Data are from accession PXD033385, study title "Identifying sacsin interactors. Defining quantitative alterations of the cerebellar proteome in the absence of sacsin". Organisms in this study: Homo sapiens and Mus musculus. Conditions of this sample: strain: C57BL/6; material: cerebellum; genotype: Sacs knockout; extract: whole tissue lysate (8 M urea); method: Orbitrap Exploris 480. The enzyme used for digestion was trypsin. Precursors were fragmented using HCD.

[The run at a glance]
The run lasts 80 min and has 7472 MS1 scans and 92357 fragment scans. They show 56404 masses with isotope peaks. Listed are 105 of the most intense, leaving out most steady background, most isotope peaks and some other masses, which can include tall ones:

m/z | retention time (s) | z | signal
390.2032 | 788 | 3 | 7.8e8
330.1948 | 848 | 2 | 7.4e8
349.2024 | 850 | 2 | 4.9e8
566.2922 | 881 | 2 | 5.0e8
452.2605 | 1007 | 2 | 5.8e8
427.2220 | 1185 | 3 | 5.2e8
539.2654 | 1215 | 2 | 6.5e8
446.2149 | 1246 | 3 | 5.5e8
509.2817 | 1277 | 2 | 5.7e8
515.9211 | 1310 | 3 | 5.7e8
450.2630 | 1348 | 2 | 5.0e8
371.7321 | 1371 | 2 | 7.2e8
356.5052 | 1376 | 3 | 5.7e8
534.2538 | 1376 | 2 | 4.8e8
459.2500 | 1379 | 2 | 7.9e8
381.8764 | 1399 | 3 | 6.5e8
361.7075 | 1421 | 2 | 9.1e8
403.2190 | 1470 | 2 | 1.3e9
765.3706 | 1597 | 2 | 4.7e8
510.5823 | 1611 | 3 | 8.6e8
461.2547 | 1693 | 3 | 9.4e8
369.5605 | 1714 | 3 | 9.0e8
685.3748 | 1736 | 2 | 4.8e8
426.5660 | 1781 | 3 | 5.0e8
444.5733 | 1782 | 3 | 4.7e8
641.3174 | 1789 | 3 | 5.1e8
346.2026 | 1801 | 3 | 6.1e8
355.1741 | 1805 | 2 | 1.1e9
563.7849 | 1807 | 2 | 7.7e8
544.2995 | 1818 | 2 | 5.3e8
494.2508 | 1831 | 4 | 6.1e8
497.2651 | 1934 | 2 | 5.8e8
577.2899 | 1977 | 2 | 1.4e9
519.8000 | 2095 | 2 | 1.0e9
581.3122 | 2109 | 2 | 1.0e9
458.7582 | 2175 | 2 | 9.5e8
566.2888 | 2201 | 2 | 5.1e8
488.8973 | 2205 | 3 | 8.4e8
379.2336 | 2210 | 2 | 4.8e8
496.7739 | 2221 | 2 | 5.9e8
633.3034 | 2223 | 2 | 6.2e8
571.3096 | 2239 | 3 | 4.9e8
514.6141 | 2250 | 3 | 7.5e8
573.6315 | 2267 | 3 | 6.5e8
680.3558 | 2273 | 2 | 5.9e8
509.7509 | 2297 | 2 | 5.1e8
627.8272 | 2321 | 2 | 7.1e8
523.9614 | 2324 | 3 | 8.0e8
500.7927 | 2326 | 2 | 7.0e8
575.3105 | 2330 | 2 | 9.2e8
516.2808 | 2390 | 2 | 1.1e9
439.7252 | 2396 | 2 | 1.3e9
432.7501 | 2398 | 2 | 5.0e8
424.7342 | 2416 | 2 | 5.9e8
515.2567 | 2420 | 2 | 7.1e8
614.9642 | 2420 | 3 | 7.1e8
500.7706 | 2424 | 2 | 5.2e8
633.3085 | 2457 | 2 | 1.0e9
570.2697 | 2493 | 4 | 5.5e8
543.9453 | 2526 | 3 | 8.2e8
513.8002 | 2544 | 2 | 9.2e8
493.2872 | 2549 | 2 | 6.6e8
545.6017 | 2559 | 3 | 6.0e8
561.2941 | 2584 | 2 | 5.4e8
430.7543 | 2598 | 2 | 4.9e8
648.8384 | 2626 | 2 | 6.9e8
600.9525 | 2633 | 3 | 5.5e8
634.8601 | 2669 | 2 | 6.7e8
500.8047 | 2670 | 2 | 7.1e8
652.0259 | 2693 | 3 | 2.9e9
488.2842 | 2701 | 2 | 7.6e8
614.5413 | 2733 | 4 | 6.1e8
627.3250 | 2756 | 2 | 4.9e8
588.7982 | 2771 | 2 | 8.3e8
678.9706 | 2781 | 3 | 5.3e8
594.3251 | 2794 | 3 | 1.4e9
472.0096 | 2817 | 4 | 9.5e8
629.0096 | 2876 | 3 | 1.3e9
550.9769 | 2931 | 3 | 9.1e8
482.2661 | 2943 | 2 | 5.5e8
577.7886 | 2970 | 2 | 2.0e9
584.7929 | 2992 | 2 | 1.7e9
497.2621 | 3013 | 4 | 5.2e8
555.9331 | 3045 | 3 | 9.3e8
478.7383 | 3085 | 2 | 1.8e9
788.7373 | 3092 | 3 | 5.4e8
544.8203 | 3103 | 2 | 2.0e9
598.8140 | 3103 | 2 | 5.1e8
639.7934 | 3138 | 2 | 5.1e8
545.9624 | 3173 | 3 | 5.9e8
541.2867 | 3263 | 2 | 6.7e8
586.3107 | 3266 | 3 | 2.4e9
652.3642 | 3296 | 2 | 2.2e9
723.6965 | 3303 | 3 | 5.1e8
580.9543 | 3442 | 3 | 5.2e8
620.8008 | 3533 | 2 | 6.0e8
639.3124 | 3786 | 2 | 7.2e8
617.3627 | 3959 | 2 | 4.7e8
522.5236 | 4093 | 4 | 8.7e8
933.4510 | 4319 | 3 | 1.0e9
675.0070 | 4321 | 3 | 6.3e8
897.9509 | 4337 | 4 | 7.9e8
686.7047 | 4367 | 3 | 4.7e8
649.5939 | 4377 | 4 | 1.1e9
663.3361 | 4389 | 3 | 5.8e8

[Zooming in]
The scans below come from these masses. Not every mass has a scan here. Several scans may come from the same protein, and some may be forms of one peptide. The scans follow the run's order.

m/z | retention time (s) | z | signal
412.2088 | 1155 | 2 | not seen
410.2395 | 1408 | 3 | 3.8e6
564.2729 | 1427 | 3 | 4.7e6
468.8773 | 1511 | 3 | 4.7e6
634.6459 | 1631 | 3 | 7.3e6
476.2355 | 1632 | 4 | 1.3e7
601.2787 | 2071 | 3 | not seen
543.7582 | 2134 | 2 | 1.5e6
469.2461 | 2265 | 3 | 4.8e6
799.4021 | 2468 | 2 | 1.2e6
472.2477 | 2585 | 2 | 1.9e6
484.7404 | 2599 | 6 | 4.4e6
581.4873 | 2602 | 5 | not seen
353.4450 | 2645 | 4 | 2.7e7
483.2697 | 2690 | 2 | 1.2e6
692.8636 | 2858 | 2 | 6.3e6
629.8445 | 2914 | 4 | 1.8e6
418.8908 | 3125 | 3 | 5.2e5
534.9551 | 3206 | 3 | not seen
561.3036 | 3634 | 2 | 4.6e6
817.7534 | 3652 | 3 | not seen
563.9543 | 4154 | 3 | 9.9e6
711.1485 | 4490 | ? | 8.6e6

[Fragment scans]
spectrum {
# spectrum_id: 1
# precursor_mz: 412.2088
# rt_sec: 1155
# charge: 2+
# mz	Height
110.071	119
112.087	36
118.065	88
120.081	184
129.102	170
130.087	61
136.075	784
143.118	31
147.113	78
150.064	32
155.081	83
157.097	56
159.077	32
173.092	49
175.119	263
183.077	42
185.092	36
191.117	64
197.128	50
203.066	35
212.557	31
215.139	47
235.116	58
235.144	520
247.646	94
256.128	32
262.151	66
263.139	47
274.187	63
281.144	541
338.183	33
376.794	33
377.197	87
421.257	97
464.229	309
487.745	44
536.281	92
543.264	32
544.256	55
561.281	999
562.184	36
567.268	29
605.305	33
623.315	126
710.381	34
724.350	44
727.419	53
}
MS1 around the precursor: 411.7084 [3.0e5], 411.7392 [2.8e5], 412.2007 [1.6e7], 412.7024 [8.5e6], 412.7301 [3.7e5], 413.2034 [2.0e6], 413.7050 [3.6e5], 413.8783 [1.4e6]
Best candidate: VYPSAMR
Estimated confidence: 0.98
Matched peaks:
| m/z | ion |
|---|---|
| 112.087 | immonium R-NH3 |
| 136.075 | immonium Y |
| 157.097 | PS-CO internal |
| 159.077 | SA internal |
| 175.119 | y1 |
| 185.092 | PS internal |
| 235.144 | a2 |
| 256.128 | PSA internal |
| 263.139 | b2 |
| 281.144 | y5 2+ |
| 377.197 | y3 |
| 464.229 | y4 |
| 544.256 | y5-NH3 |
| 561.281 | y5 |
| 724.350 | y6 |

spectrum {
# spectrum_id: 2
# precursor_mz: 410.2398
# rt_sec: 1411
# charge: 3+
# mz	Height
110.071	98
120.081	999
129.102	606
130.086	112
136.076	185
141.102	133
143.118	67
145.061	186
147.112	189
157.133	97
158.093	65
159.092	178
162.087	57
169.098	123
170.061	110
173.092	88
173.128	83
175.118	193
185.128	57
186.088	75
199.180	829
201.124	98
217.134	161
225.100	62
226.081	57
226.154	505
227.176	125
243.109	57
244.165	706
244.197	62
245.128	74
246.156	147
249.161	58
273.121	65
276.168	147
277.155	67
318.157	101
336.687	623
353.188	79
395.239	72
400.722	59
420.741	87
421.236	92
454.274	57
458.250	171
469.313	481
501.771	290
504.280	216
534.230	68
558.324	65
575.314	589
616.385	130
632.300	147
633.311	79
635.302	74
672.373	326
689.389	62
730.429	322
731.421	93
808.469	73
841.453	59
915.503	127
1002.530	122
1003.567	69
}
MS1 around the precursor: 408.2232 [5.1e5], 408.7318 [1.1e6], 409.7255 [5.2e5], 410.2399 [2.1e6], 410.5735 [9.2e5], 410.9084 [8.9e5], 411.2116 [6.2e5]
Best candidate: IISGQNFPKPK
Estimated confidence: 0.99
Matched peaks:
| m/z | ion |
|---|---|
| 120.081 | immonium F |
| 129.102 | y1-H2O |
| 130.086 | y1-NH3 |
| 145.061 | SG internal |
| 147.112 | y1 |
| 158.093 | GQ-CO internal |
| 173.128 | IS-CO internal |
| 186.088 | GQ internal |
| 199.180 | a2 |
| 201.124 | IS internal |
| 217.134 | FP-CO internal |
| 226.154 | y2-H2O |
| 227.176 | b2 |
| 243.109 | QN internal |
| 244.165 | y2 |
| 245.128 | FP internal |
| 273.121 | SGQ internal |
| 421.236 | y7-NH3 2+ |
| 458.250 | y8 2+ |
| 469.313 | y4 |
| 501.771 | y9 2+ |
| 558.324 | y10 2+ |
| 616.385 | y5 |
| 730.429 | y6 |
| 841.453 | y7-NH3 |
| 915.503 | y8 |
| 1002.530 | y9 |

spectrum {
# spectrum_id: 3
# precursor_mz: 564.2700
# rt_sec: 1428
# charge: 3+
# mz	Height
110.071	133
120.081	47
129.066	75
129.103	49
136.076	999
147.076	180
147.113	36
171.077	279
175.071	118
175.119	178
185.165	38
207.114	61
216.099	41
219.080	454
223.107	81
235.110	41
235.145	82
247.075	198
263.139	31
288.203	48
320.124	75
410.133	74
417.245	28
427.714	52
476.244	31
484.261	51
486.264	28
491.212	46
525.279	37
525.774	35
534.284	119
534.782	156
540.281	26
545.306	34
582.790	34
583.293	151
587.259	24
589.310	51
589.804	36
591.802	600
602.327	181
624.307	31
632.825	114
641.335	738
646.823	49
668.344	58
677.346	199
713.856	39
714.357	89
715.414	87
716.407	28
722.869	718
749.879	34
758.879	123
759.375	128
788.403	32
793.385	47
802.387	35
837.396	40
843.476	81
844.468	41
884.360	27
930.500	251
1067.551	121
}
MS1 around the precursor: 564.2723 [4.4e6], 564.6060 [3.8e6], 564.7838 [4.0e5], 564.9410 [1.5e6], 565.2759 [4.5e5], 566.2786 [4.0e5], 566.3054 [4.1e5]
Best candidate: DMYVNTIGHREAER
Estimated confidence: 0.99
Matched peaks:
| m/z | ion |
|---|---|
| 110.071 | immonium H |
| 136.076 | immonium Y |
| 175.119 | y1 |
| 216.099 | NT internal |
| 219.080 | a2 |
| 235.145 | YV-CO internal |
| 247.075 | b2 |
| 263.139 | YV internal |
| 410.133 | b3 |
| 427.714 | y7 2+ |
| 484.261 | y8 2+ |
| 525.774 | y9-H2O 2+ |
| 534.782 | y9 2+ |
| 582.790 | y10-H2O 2+ |
| 583.293 | y10-NH3 2+ |
| 591.802 | y10 2+ |
| 632.825 | y11-NH3 2+ |
| 641.335 | y11 2+ |
| 713.856 | y12-H2O 2+ |
| 714.357 | y12-NH3 2+ |
| 722.869 | y12 2+ |

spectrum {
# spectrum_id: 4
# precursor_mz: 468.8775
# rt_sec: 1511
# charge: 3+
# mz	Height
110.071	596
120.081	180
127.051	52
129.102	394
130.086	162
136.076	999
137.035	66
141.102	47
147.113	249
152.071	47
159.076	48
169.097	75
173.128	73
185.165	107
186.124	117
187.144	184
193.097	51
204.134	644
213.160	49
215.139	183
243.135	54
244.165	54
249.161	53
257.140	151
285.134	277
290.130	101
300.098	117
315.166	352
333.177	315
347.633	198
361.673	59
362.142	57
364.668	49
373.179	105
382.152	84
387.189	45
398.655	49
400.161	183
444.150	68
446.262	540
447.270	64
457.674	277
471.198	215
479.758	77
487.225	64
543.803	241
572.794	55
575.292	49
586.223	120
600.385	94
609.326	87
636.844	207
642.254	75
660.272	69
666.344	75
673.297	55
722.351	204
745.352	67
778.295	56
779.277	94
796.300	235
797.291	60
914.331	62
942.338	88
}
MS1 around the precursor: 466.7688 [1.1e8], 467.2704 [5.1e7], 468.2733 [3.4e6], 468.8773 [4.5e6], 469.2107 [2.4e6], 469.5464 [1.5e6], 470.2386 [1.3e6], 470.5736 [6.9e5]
Best candidate: no reliable match

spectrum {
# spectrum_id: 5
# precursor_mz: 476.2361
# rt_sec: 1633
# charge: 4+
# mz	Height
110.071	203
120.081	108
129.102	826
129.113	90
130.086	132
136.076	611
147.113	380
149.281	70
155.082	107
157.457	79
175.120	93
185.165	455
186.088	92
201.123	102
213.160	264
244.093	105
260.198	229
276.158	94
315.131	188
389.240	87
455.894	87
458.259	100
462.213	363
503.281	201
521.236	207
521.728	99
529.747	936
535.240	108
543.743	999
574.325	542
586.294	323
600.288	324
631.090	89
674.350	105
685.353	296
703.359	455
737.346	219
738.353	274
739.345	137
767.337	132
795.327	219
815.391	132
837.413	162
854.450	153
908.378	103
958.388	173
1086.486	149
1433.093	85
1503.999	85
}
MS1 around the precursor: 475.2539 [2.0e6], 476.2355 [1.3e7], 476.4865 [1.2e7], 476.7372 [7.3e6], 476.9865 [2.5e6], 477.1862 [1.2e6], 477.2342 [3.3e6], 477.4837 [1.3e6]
Best candidate: KYDTDRSGYIEANELK
Estimated confidence: 0.99
Matched peaks:
| m/z | ion |
|---|---|
| 129.102 | y1-H2O |
| 129.113 | immonium R |
| 130.086 | y1-NH3 |
| 136.076 | immonium Y |
| 147.113 | y1 |
| 186.088 | AN internal |
| 244.093 | NE internal |
| 260.198 | y2 |
| 315.131 | EAN internal |
| 389.240 | y3 |
| 462.213 | b8 2+ |
| 503.281 | y4 |
| 535.240 | b9-NH3 2+ |
| 543.743 | b9 2+ |
| 574.325 | y5 |
| 600.288 | b10 2+ |
| 685.353 | y6-H2O |
| 703.359 | y6 |
| 1086.486 | b9 |

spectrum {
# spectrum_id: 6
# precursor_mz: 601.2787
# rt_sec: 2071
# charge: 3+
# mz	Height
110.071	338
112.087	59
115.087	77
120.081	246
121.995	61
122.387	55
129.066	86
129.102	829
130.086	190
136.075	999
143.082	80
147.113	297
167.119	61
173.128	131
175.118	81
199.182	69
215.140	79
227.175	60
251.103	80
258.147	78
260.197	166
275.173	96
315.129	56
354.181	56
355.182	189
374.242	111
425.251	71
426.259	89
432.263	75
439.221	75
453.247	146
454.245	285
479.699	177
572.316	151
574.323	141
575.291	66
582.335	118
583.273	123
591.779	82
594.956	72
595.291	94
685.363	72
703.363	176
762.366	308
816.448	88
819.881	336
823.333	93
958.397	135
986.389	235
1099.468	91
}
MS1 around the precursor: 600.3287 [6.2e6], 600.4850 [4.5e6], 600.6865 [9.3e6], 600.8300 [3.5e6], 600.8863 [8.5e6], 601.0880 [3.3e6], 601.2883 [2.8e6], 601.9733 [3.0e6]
Compared with scan 5, the neutral mass is about 100.10 Da lighter. Recurring here: that scan's y1, y2, y5 and y6. Moved by the same mass: scan 5's b9 to 986.389 (b8 here).
Best candidate: YDTDRS(fo)GYIEANELK
Estimated confidence: 0.60
Not ruled out: YDT(fo)DRSGYIEANELK (0.30); another sequence or form (0.10)
The peaks do not settle the modification site.
Matched peaks (best match):
| m/z | ion |
|---|---|
| 112.087 | immonium R-NH3 |
| 129.102 | y1-H2O |
| 130.086 | y1-NH3 |
| 136.075 | immonium Y |
| 147.113 | y1 |
| 251.103 | a2 |
| 260.197 | y2 |
| 315.129 | EAN internal |
| 574.323 | y5 |
| 685.363 | y6-H2O |
| 703.363 | y6 |
| 762.366 | y13 2+ |
| 816.448 | y7 |
| 819.881 | y14 2+ |
| 823.333 | b7 |
| 958.397 | a8 |
| 986.389 | b8 |
| 1099.468 | b9 |

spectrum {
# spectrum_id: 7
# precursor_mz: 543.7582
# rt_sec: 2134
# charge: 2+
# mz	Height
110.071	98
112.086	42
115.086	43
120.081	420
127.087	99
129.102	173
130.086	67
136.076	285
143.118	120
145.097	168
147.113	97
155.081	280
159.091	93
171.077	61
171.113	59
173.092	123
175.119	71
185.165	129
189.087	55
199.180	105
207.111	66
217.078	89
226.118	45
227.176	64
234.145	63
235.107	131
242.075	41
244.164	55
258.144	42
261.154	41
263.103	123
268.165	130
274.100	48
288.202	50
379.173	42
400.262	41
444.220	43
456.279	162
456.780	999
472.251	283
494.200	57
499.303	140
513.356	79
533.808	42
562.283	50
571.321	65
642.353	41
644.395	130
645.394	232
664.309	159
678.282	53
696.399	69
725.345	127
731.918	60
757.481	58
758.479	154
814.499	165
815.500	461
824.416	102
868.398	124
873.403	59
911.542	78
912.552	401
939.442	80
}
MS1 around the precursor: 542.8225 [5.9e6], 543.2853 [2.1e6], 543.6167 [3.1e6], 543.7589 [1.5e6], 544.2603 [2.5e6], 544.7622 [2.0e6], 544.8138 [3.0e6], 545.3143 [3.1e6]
Best candidate: FDVYNVDSK
Estimated confidence: 0.99
Matched peaks:
| m/z | ion |
|---|---|
| 120.081 | immonium F |
| 129.102 | y1-H2O |
| 130.086 | y1-NH3 |
| 136.076 | immonium Y |
| 147.113 | y1 |
| 234.145 | y2 |
| 235.107 | a2 |
| 263.103 | b2 |
| 562.283 | y5 |
| 725.345 | y6 |
| 824.416 | y7 |
| 939.442 | y8 |

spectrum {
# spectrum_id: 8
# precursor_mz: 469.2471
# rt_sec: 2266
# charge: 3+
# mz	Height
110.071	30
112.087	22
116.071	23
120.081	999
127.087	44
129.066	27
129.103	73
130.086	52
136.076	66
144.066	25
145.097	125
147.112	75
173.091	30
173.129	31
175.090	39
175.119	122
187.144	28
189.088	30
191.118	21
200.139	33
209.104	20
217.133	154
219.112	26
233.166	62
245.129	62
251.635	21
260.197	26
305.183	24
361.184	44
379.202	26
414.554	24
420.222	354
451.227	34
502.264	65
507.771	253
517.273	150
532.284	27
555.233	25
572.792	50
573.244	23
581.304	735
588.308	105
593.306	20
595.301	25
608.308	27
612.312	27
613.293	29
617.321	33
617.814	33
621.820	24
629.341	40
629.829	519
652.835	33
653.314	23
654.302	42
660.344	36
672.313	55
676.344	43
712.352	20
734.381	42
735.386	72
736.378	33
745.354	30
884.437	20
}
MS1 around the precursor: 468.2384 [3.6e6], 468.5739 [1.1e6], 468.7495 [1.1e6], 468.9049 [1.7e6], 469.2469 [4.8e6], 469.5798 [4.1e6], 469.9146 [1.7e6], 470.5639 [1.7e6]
Best candidate: FPFIRDQPTER
Estimated confidence: 0.99
Matched peaks:
| m/z | ion |
|---|---|
| 112.087 | immonium R-NH3 |
| 120.081 | immonium F |
| 175.119 | y1 |
| 217.133 | a2 |
| 245.129 | b2 |
| 251.635 | y4 2+ |
| 420.222 | y10 3+ |
| 451.227 | y7 2+ |
| 502.264 | y4 |
| 507.771 | y8 2+ |
| 572.792 | y9-NH3 2+ |
| 581.304 | y9 2+ |
| 612.312 | y5-H2O |
| 613.293 | y5-NH3 |
| 629.341 | PFIRD internal |
| 629.829 | y10 2+ |
| 745.354 | y6 |
| 884.437 | y7-NH3 |

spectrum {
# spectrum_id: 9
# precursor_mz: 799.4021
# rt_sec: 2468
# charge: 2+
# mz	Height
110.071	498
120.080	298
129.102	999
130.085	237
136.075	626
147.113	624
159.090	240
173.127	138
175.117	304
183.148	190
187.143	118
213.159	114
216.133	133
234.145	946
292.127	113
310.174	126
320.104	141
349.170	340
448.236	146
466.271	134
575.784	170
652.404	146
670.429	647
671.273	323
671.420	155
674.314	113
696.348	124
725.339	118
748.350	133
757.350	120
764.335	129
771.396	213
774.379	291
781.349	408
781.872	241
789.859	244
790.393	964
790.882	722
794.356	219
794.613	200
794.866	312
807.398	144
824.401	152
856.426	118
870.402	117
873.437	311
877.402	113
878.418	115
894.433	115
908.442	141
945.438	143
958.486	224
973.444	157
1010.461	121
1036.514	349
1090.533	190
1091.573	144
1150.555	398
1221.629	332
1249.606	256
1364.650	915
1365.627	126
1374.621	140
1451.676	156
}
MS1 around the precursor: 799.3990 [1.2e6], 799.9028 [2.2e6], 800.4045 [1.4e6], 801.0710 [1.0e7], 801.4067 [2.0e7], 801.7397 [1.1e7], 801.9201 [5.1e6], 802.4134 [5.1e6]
Against scan 7, the neutral mass is about 511.29 Da heavier. The peaks in common include that scan's y1, y2, y6 and y7. Shifted by that mass: scan 7's b2 to 774.379 (b6 here).
Best candidate: QNLRFDVYNVDSK
Estimated confidence: 0.99
Matched peaks:
| m/z | ion |
|---|---|
| 120.080 | immonium F |
| 129.102 | y1-H2O |
| 130.085 | y1-NH3 |
| 136.075 | immonium Y |
| 147.113 | y1 |
| 216.133 | y2-H2O |
| 234.145 | y2 |
| 349.170 | y3 |
| 448.236 | y4 |
| 575.784 | b9 2+ |
| 674.314 | b11-NH3 2+ |
| 725.339 | y6 |
| 757.350 | b6-NH3 |
| 774.379 | b6 |
| 790.393 | p-H2O 2+ |
| 790.882 | p-NH3 2+ |
| 807.398 | y7-NH3 |
| 824.401 | y7 |
| 856.426 | b7-NH3 |
| 873.437 | b7 |
| 1036.514 | b8 |
| 1150.555 | b9 |
| 1221.629 | a10 |
| 1249.606 | b10 |
| 1364.650 | b11 |
| 1451.676 | b12 |

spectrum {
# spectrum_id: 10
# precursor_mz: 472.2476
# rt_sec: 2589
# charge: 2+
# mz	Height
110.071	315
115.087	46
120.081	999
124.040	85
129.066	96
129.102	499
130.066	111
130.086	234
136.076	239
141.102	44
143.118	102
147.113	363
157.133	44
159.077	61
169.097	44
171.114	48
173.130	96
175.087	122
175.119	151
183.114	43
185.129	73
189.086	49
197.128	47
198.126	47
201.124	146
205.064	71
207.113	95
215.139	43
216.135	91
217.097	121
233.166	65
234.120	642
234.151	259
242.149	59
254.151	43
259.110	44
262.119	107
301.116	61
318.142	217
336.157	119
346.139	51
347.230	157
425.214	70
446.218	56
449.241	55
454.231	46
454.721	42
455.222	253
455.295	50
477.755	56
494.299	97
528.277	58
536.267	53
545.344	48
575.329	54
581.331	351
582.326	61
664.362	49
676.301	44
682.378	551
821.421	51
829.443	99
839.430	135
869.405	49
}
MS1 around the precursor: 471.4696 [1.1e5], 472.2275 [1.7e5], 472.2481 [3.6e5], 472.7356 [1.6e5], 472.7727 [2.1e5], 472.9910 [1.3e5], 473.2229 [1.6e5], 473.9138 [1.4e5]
Best candidate: NFTSFISK
Estimated confidence: 0.99
Matched peaks:
| m/z | ion |
|---|---|
| 120.081 | immonium F |
| 129.102 | y1-H2O |
| 130.086 | y1-NH3 |
| 147.113 | y1 |
| 173.130 | IS-CO internal |
| 183.114 | IS-H2O internal |
| 189.086 | TS internal |
| 201.124 | IS internal |
| 216.135 | y2-H2O |
| 262.119 | b2 |
| 336.157 | FTS internal |
| 346.139 | b3-NH3 |
| 347.230 | y3 |
| 449.241 | TSFI internal |
| 494.299 | y4 |
| 581.331 | y5 |
| 664.362 | y6-H2O |
| 682.378 | y6 |
| 829.443 | y7 |

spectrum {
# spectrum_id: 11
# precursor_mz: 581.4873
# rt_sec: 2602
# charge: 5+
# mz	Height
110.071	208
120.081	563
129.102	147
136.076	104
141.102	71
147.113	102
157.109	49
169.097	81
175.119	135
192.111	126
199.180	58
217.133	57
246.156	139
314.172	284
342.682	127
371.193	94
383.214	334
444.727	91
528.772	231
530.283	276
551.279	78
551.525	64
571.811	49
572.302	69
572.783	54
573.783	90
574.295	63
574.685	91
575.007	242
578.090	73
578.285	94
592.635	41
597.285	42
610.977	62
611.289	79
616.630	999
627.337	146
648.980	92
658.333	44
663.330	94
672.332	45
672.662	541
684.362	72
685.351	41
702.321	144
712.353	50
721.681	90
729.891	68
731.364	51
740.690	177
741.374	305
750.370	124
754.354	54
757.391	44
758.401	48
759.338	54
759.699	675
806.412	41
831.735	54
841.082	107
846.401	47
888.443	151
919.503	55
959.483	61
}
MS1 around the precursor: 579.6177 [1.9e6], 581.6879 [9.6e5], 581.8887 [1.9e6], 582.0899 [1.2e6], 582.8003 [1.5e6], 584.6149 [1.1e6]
Best candidate: RPEGFDGLGYRGGVRDDPAFGGPFHAR
Estimated confidence: 0.99
Matched peaks:
| m/z | ion |
|---|---|
| 110.071 | immonium H |
| 120.081 | immonium F |
| 136.076 | immonium Y |
| 141.102 | PA-CO internal |
| 157.109 | y1-H2O |
| 169.097 | PA internal |
| 175.119 | y1 |
| 192.111 | y3 2+ |
| 246.156 | y2 |
| 314.172 | y5 2+ |
| 342.682 | y6 2+ |
| 371.193 | y7 2+ |
| 383.214 | y3 |
| 444.727 | y8 2+ |
| 528.772 | y10 2+ |
| 530.283 | y4 |
| 578.285 | b16 3+ |
| 616.630 | b17 3+ |
| 627.337 | y5 |
| 648.980 | b18 3+ |
| 672.662 | b19 3+ |
| 684.362 | y6 |
| 702.321 | b6 |
| 721.681 | b20 3+ |
| 731.364 | b14 2+ |
| 740.690 | b21 3+ |
| 741.374 | y7 |
| 759.338 | b7 |
| 759.699 | b22 3+ |
| 888.443 | y8 |
| 959.483 | y9 |

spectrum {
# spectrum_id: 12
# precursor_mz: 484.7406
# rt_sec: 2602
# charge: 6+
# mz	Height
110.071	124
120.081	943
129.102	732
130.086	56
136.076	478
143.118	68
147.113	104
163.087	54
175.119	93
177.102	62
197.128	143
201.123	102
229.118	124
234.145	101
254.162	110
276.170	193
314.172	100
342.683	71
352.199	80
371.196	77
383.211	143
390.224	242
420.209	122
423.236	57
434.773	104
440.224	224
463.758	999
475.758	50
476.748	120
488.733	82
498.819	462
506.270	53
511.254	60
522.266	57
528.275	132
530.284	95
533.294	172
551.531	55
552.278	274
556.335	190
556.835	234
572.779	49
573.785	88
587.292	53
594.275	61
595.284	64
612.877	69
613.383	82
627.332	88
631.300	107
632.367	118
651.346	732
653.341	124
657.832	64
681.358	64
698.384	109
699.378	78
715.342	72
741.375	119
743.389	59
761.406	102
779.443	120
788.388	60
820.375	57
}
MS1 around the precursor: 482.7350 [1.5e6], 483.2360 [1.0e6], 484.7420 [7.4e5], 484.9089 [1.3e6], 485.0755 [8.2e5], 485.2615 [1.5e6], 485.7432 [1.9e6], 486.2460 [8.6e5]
The same neutral mass as scan 11, at another charge and at about the same time. The peaks in common include that scan's y1, y4, y5, y5 2+, y6 2+, y7 and y7 2+.
Best candidate: RPEGFDGLGYRGGVRDDPAFGGPFHAR
Estimated confidence: 0.90
Matched peaks:
| m/z | ion |
|---|---|
| 110.071 | immonium H |
| 120.081 | immonium F |
| 136.076 | immonium Y |
| 175.119 | y1 |
| 254.162 | b2 |
| 314.172 | y5 2+ |
| 342.683 | y6 2+ |
| 371.196 | y7 2+ |
| 383.211 | b3 |
| 440.224 | b4 |
| 530.284 | y4 |
| 587.292 | b5 |
| 627.332 | y5 |
| 741.375 | y7 |

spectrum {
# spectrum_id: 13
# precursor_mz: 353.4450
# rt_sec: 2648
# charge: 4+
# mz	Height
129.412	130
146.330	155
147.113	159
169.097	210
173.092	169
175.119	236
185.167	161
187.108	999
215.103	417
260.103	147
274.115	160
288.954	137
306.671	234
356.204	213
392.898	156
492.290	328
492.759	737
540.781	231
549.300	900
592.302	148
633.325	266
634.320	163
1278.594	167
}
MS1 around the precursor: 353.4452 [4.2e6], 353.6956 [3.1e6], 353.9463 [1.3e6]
Best candidate: VDVLSWVHGSRR
Estimated confidence: 0.99
Matched peaks:
| m/z | ion |
|---|---|
| 175.119 | y1 |
| 187.108 | a2 |
| 215.103 | b2 |
| 306.671 | y5 2+ |
| 356.204 | y6 2+ |
| 492.759 | y8 2+ |
| 540.781 | b10 2+ |
| 549.300 | y9 2+ |

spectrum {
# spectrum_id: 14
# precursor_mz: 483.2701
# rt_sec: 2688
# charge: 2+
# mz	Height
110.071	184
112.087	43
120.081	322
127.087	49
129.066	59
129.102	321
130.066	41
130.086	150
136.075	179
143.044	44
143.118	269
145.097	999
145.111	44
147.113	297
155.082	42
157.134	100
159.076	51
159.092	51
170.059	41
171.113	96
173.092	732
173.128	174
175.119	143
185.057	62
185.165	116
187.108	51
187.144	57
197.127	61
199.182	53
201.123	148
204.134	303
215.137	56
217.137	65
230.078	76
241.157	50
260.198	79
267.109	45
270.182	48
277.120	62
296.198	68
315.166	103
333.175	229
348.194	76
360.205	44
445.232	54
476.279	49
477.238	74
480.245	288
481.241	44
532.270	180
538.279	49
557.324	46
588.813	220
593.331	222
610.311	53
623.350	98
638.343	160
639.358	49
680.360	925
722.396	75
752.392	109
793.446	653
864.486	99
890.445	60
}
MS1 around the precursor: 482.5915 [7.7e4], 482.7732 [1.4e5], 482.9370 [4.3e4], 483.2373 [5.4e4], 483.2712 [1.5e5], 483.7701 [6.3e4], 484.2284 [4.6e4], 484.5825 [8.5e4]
Best candidate: TAISLFEGK
Estimated confidence: 0.99
Matched peaks:
| m/z | ion |
|---|---|
| 120.081 | immonium F |
| 129.102 | y1-H2O |
| 130.086 | y1-NH3 |
| 145.097 | a2 |
| 147.113 | y1 |
| 155.082 | b2-H2O |
| 173.092 | b2 |
| 173.128 | IS-CO internal |
| 187.108 | y2-NH3 |
| 201.123 | IS internal |
| 204.134 | y2 |
| 277.120 | FE internal |
| 315.166 | y3-H2O |
| 333.175 | y3 |
| 348.194 | SLF internal |
| 480.245 | y4 |
| 593.331 | y5 |
| 680.360 | y6 |
| 793.446 | y7 |
| 864.486 | y8 |

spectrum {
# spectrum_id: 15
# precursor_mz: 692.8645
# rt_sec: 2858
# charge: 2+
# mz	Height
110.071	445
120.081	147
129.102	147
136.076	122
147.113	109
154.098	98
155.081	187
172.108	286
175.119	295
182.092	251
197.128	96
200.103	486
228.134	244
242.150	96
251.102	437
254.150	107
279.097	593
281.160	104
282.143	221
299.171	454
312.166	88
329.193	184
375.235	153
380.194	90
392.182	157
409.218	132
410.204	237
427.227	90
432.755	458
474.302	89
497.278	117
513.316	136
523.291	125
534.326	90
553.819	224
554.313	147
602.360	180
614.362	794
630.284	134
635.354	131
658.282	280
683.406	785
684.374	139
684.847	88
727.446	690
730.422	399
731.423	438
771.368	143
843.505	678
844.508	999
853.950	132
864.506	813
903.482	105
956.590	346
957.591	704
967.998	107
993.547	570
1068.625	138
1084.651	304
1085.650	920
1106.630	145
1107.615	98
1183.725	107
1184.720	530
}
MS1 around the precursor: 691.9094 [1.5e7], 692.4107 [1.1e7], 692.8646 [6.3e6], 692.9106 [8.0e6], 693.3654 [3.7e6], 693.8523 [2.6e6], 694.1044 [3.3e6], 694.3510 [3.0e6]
Best candidate: DYLEHITAIGPR
Estimated confidence: 0.99
Matched peaks:
| m/z | ion |
|---|---|
| 110.071 | immonium H |
| 136.076 | immonium Y |
| 175.119 | y1 |
| 242.150 | AIG internal |
| 251.102 | a2 |
| 279.097 | b2 |
| 299.171 | y6-NH3 2+ |
| 312.166 | y3-NH3 |
| 329.193 | y3 |
| 380.194 | LEH internal |
| 392.182 | b3 |
| 432.755 | y8 2+ |
| 497.278 | y9 2+ |
| 513.316 | y5 |
| 553.819 | y10 2+ |
| 614.362 | y6 |
| 630.284 | a5 |
| 635.354 | y11 2+ |
| 658.282 | b5 |
| 727.446 | y7 |
| 771.368 | b6 |
| 864.506 | y8 |
| 993.547 | y9 |
| 1106.630 | y10 |
Looks chimeric with: QAVQILQQVTVR (2+, m/z 691.91): b2 200.103, y3 375.235, b4 427.227, y4 474.302, y5 602.360, y6 730.422, y7 843.505, y8 956.590, y9 1084.651

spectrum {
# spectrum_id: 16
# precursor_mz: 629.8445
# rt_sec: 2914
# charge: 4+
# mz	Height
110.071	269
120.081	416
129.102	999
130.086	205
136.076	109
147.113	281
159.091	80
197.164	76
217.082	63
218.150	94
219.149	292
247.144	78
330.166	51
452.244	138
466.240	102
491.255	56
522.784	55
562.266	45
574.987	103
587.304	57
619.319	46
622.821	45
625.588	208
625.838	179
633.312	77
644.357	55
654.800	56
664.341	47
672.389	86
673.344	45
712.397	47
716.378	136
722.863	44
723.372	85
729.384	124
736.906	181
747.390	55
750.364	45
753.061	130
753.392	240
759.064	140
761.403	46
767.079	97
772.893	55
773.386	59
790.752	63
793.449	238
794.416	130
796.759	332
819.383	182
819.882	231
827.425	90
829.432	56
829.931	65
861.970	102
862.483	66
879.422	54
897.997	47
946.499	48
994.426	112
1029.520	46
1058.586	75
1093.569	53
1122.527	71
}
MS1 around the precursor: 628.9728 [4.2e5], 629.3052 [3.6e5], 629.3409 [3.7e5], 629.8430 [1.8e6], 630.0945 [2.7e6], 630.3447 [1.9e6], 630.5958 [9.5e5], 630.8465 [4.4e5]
Best candidate: KLQSEHAHLEATINQLRSELAK
Estimated confidence: 0.99
Matched peaks:
| m/z | ion |
|---|---|
| 110.071 | immonium H |
| 129.102 | y1-H2O |
| 130.086 | y1-NH3 |
| 147.113 | y1 |
| 217.082 | SE internal |
| 218.150 | y2 |
| 330.166 | SEL internal |
| 466.240 | b8 2+ |
| 522.784 | b9 2+ |
| 574.987 | y15 3+ |
| 587.304 | b10 2+ |
| 622.821 | b11 2+ |
| 625.588 | p-NH3 4+ |
| 625.838 | p-NH3 4+ iso1 |
| 644.357 | y17 3+ |
| 664.341 | b12-H2O 2+ |
| 672.389 | y12 2+ |
| 673.344 | b12 2+ |
| 716.378 | y19 3+ |
| 723.372 | b6 |
| 729.384 | b19 3+ |
| 736.906 | y13 2+ |
| 759.064 | y20 3+ |
| 767.079 | b20 3+ |
| 790.752 | b21 3+ |
| 793.449 | y14 2+ |
| 794.416 | b7 |
| 796.759 | y21 3+ |
| 861.970 | y15 2+ |
| 1058.586 | y9 |
| 1093.569 | b19 2+ |

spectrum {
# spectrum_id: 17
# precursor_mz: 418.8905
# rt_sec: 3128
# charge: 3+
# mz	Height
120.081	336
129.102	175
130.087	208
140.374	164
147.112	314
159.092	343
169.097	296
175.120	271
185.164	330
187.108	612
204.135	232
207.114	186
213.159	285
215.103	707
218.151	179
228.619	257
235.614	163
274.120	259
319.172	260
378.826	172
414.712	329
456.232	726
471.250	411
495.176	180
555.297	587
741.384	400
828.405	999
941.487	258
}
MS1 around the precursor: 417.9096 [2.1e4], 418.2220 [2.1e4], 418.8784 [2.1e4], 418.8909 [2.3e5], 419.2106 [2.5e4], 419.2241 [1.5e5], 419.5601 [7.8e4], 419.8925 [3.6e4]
Compared with scan 13, this peptide measures about 156.10 Da lighter. Shared peaks include that scan's b2 and y1. Moved by the same mass, divided by the ion's charge: scan 13's y5 2+ to 228.619 (y4 2+ here), y8 2+ to 414.712 (y7 2+ here), y9 2+ to 471.250 (y8 2+ here).
Best candidate: VDVLSWVHGSR
Estimated confidence: 0.99
Matched peaks:
| m/z | ion |
|---|---|
| 159.092 | immonium W |
| 175.120 | y1 |
| 185.164 | VL-CO internal |
| 187.108 | a2 |
| 213.159 | VL internal |
| 215.103 | b2 |
| 228.619 | y4 2+ |
| 274.120 | SW internal |
| 319.172 | y3 |
| 414.712 | y7 2+ |
| 456.232 | y4 |
| 471.250 | y8 2+ |
| 555.297 | y5 |
| 741.384 | y6 |
| 828.405 | y7 |
| 941.487 | y8 |

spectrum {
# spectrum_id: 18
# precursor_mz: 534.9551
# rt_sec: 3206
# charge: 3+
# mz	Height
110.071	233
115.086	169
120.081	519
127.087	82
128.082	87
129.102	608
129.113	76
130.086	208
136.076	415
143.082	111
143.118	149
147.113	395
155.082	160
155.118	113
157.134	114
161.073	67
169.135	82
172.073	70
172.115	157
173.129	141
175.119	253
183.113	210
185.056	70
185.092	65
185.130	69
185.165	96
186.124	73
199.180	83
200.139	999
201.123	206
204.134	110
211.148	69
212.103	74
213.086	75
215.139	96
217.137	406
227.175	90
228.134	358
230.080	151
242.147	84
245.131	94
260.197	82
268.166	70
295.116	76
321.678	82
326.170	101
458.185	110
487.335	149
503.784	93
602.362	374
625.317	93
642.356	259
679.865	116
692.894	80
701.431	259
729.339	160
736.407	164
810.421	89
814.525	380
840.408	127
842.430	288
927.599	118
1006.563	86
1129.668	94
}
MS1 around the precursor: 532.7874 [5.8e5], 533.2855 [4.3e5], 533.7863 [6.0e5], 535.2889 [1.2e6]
Best candidate: MLDNDSILVDAIRK
Estimated confidence: 0.99
Matched peaks:
| m/z | ion |
|---|---|
| 129.102 | y1-H2O |
| 129.113 | immonium R |
| 130.086 | y1-NH3 |
| 147.113 | y1 |
| 200.139 | y3-NH3 2+ |
| 217.137 | a2 |
| 245.131 | b2 |
| 458.185 | LDND internal |
| 487.335 | y4 |
| 602.362 | y5 |
| 679.865 | y12 2+ |
| 701.431 | y6 |
| 736.407 | y13 2+ |
| 814.525 | y7 |
| 927.599 | y8 |
| 1129.668 | y10 |

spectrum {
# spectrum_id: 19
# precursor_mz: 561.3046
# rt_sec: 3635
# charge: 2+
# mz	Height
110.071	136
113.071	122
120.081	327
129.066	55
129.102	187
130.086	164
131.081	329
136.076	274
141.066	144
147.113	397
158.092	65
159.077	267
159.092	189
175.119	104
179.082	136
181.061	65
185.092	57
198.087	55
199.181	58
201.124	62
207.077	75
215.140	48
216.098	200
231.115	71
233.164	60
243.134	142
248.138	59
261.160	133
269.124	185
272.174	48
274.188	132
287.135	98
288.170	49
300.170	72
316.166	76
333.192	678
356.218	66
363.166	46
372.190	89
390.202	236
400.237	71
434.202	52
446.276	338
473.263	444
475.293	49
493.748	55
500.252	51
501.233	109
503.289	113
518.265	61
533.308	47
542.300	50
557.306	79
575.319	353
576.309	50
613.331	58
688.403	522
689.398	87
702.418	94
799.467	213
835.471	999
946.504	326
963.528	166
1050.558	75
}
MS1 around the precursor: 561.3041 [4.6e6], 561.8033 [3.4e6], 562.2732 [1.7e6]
Best candidate: ASQFLEIWK
Estimated confidence: 0.99
Matched peaks:
| m/z | ion |
|---|---|
| 120.081 | immonium F |
| 129.102 | y1-H2O |
| 130.086 | y1-NH3 |
| 131.081 | a2 |
| 141.066 | b2-H2O |
| 147.113 | y1 |
| 159.077 | b2 |
| 159.092 | immonium W |
| 198.087 | SQ-H2O internal |
| 215.140 | LE-CO internal |
| 216.098 | SQ internal |
| 233.164 | FL-CO internal |
| 243.134 | LE internal |
| 261.160 | FL internal |
| 269.124 | b3-H2O |
| 272.174 | IW-CO internal |
| 287.135 | b3 |
| 300.170 | IW internal |
| 316.166 | y2-NH3 |
| 333.192 | y2 |
| 356.218 | LEI internal |
| 363.166 | SQF internal |
| 372.190 | FLE-H2O internal |
| 390.202 | FLE internal |
| 434.202 | b4 |
| 446.276 | y3 |
| 473.263 | y7-H2O 2+ |
| 503.289 | FLEI internal |
| 542.300 | LEIW internal |
| 557.306 | y4-H2O |
| 575.319 | y4 |
| 688.403 | y5 |
| 835.471 | y6 |
| 946.504 | y7-NH3 |
| 963.528 | y7 |
| 1050.558 | y8 |

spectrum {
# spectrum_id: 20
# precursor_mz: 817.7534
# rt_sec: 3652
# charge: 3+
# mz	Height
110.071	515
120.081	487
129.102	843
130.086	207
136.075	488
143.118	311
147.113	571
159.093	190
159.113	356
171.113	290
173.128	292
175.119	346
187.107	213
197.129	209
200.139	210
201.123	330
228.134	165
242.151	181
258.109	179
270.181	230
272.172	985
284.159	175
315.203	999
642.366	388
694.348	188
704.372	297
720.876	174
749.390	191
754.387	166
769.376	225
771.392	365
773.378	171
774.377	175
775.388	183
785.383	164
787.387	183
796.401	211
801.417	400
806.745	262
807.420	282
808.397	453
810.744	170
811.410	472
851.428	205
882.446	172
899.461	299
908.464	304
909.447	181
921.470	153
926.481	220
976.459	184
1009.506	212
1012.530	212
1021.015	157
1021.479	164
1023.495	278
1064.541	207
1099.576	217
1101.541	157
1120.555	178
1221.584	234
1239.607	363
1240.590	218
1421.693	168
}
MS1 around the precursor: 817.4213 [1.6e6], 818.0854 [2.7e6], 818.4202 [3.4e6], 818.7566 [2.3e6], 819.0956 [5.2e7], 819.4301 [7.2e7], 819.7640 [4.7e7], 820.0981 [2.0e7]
Best candidate: DATGHVLLTDSELSLQEPMVPAK
Estimated confidence: 0.99
Matched peaks:
| m/z | ion |
|---|---|
| 110.071 | immonium H |
| 129.102 | y1-H2O |
| 130.086 | y1-NH3 |
| 147.113 | y1 |
| 200.139 | y2-H2O |
| 201.123 | y2-NH3 |
| 315.203 | y3 |
| 642.366 | y6 |
| 694.348 | b7 |
| 754.387 | y7-NH3 |
| 771.392 | y7 |
| 807.420 | b8 |
| 882.446 | y8-NH3 |
| 899.461 | y8 |
| 1012.530 | y9 |
| 1023.495 | b10 |
| 1099.576 | y10 |
| 1221.584 | b12-H2O |
| 1239.607 | b12 |
| 1421.693 | b14-H2O |

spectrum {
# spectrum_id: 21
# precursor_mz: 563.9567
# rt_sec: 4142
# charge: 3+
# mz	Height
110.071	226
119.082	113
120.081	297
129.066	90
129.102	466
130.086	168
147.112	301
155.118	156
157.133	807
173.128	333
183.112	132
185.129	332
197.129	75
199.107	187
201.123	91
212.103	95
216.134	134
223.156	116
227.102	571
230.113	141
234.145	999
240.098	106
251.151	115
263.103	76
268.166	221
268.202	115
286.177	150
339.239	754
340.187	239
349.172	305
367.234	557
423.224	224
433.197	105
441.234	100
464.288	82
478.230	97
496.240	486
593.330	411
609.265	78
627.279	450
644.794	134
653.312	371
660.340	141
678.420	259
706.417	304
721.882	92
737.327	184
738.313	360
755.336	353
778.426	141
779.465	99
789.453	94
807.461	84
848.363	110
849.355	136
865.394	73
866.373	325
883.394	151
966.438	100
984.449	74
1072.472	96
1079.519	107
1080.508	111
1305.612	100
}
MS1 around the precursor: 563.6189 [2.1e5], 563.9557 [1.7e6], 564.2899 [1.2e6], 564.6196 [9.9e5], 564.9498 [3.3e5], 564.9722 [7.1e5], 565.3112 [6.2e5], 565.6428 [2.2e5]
Best candidate: no confident match

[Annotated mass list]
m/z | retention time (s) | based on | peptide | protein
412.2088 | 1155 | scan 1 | VYPSAMR | Plcl1
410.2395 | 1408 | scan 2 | IISGQNFPKPK | Plcl1 (or a close relative)
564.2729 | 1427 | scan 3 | DMYVNTIGHREAER | Eci1
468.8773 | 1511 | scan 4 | no label | -
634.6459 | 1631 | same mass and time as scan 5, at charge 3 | KYDTDRSGYIEANELK | Calb2
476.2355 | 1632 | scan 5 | KYDTDRSGYIEANELK | Calb2
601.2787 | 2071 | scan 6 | YDTDRS(fo)GYIEANELK (site uncertain) | Calb2
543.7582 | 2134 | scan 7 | FDVYNVDSK | Cpne9
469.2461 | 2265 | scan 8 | FPFIRDQPTER | Mink1
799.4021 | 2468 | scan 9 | QNLRFDVYNVDSK | Cpne9
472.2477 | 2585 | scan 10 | NFTSFISK | Eci1
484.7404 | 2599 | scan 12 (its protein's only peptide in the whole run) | RPEGFDGLGYRGGVRDDPAFGGPFHAR | Slc25a46 (rests on one peptide)
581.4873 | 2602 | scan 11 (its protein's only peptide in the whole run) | RPEGFDGLGYRGGVRDDPAFGGPFHAR | Slc25a46 (rests on one peptide)
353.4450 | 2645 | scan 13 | VDVLSWVHGSRR | Ggt7
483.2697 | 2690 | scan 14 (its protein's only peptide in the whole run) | TAISLFEGK | Actr8 (rests on one peptide)
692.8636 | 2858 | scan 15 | DYLEHITAIGPR | Ermp1
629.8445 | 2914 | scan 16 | KLQSEHAHLEATINQLRSELAK | Eea1
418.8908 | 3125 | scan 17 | VDVLSWVHGSR | Ggt7
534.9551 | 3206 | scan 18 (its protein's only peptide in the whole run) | MLDNDSILVDAIRK | Cnot3 (rests on one peptide)
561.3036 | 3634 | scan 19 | ASQFLEIWK | Calb2
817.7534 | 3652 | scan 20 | DATGHVLLTDSELSLQEPMVPAK | Ppfia4
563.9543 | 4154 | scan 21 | no label | -
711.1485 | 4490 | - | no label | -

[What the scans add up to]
- Scans 1 and 2: 2 peptides of Inactive phospholipase C-like protein 1 (Plcl1, Q3USB7). These scans cover residues 643-649 and 728-738 of its 1096 residues. 1 of the peptides could also come from a close relative.
- Scans 3 and 10: 2 peptides of Enoyl-CoA delta isomerase 1, mitochondrial (Eci1, P42125). These scans cover residues 178-191 and 263-270 of its 289 residues.
- Scans 5, 6 and 19: 3 peptides of Calretinin (Calb2, Q08331). These scans cover residues 18-26 and 118-133 of its 271 residues.
- Scans 7 and 9: 2 peptides of Copine-9 (Cpne9, Q1RLL3). These scans cover residues 81-93 of its 553 residues.
- Scans 13 and 17: 2 peptides of Glutathione hydrolase 7 (Ggt7, Q99JP7). These scans cover residues 629-640 of its 662 residues.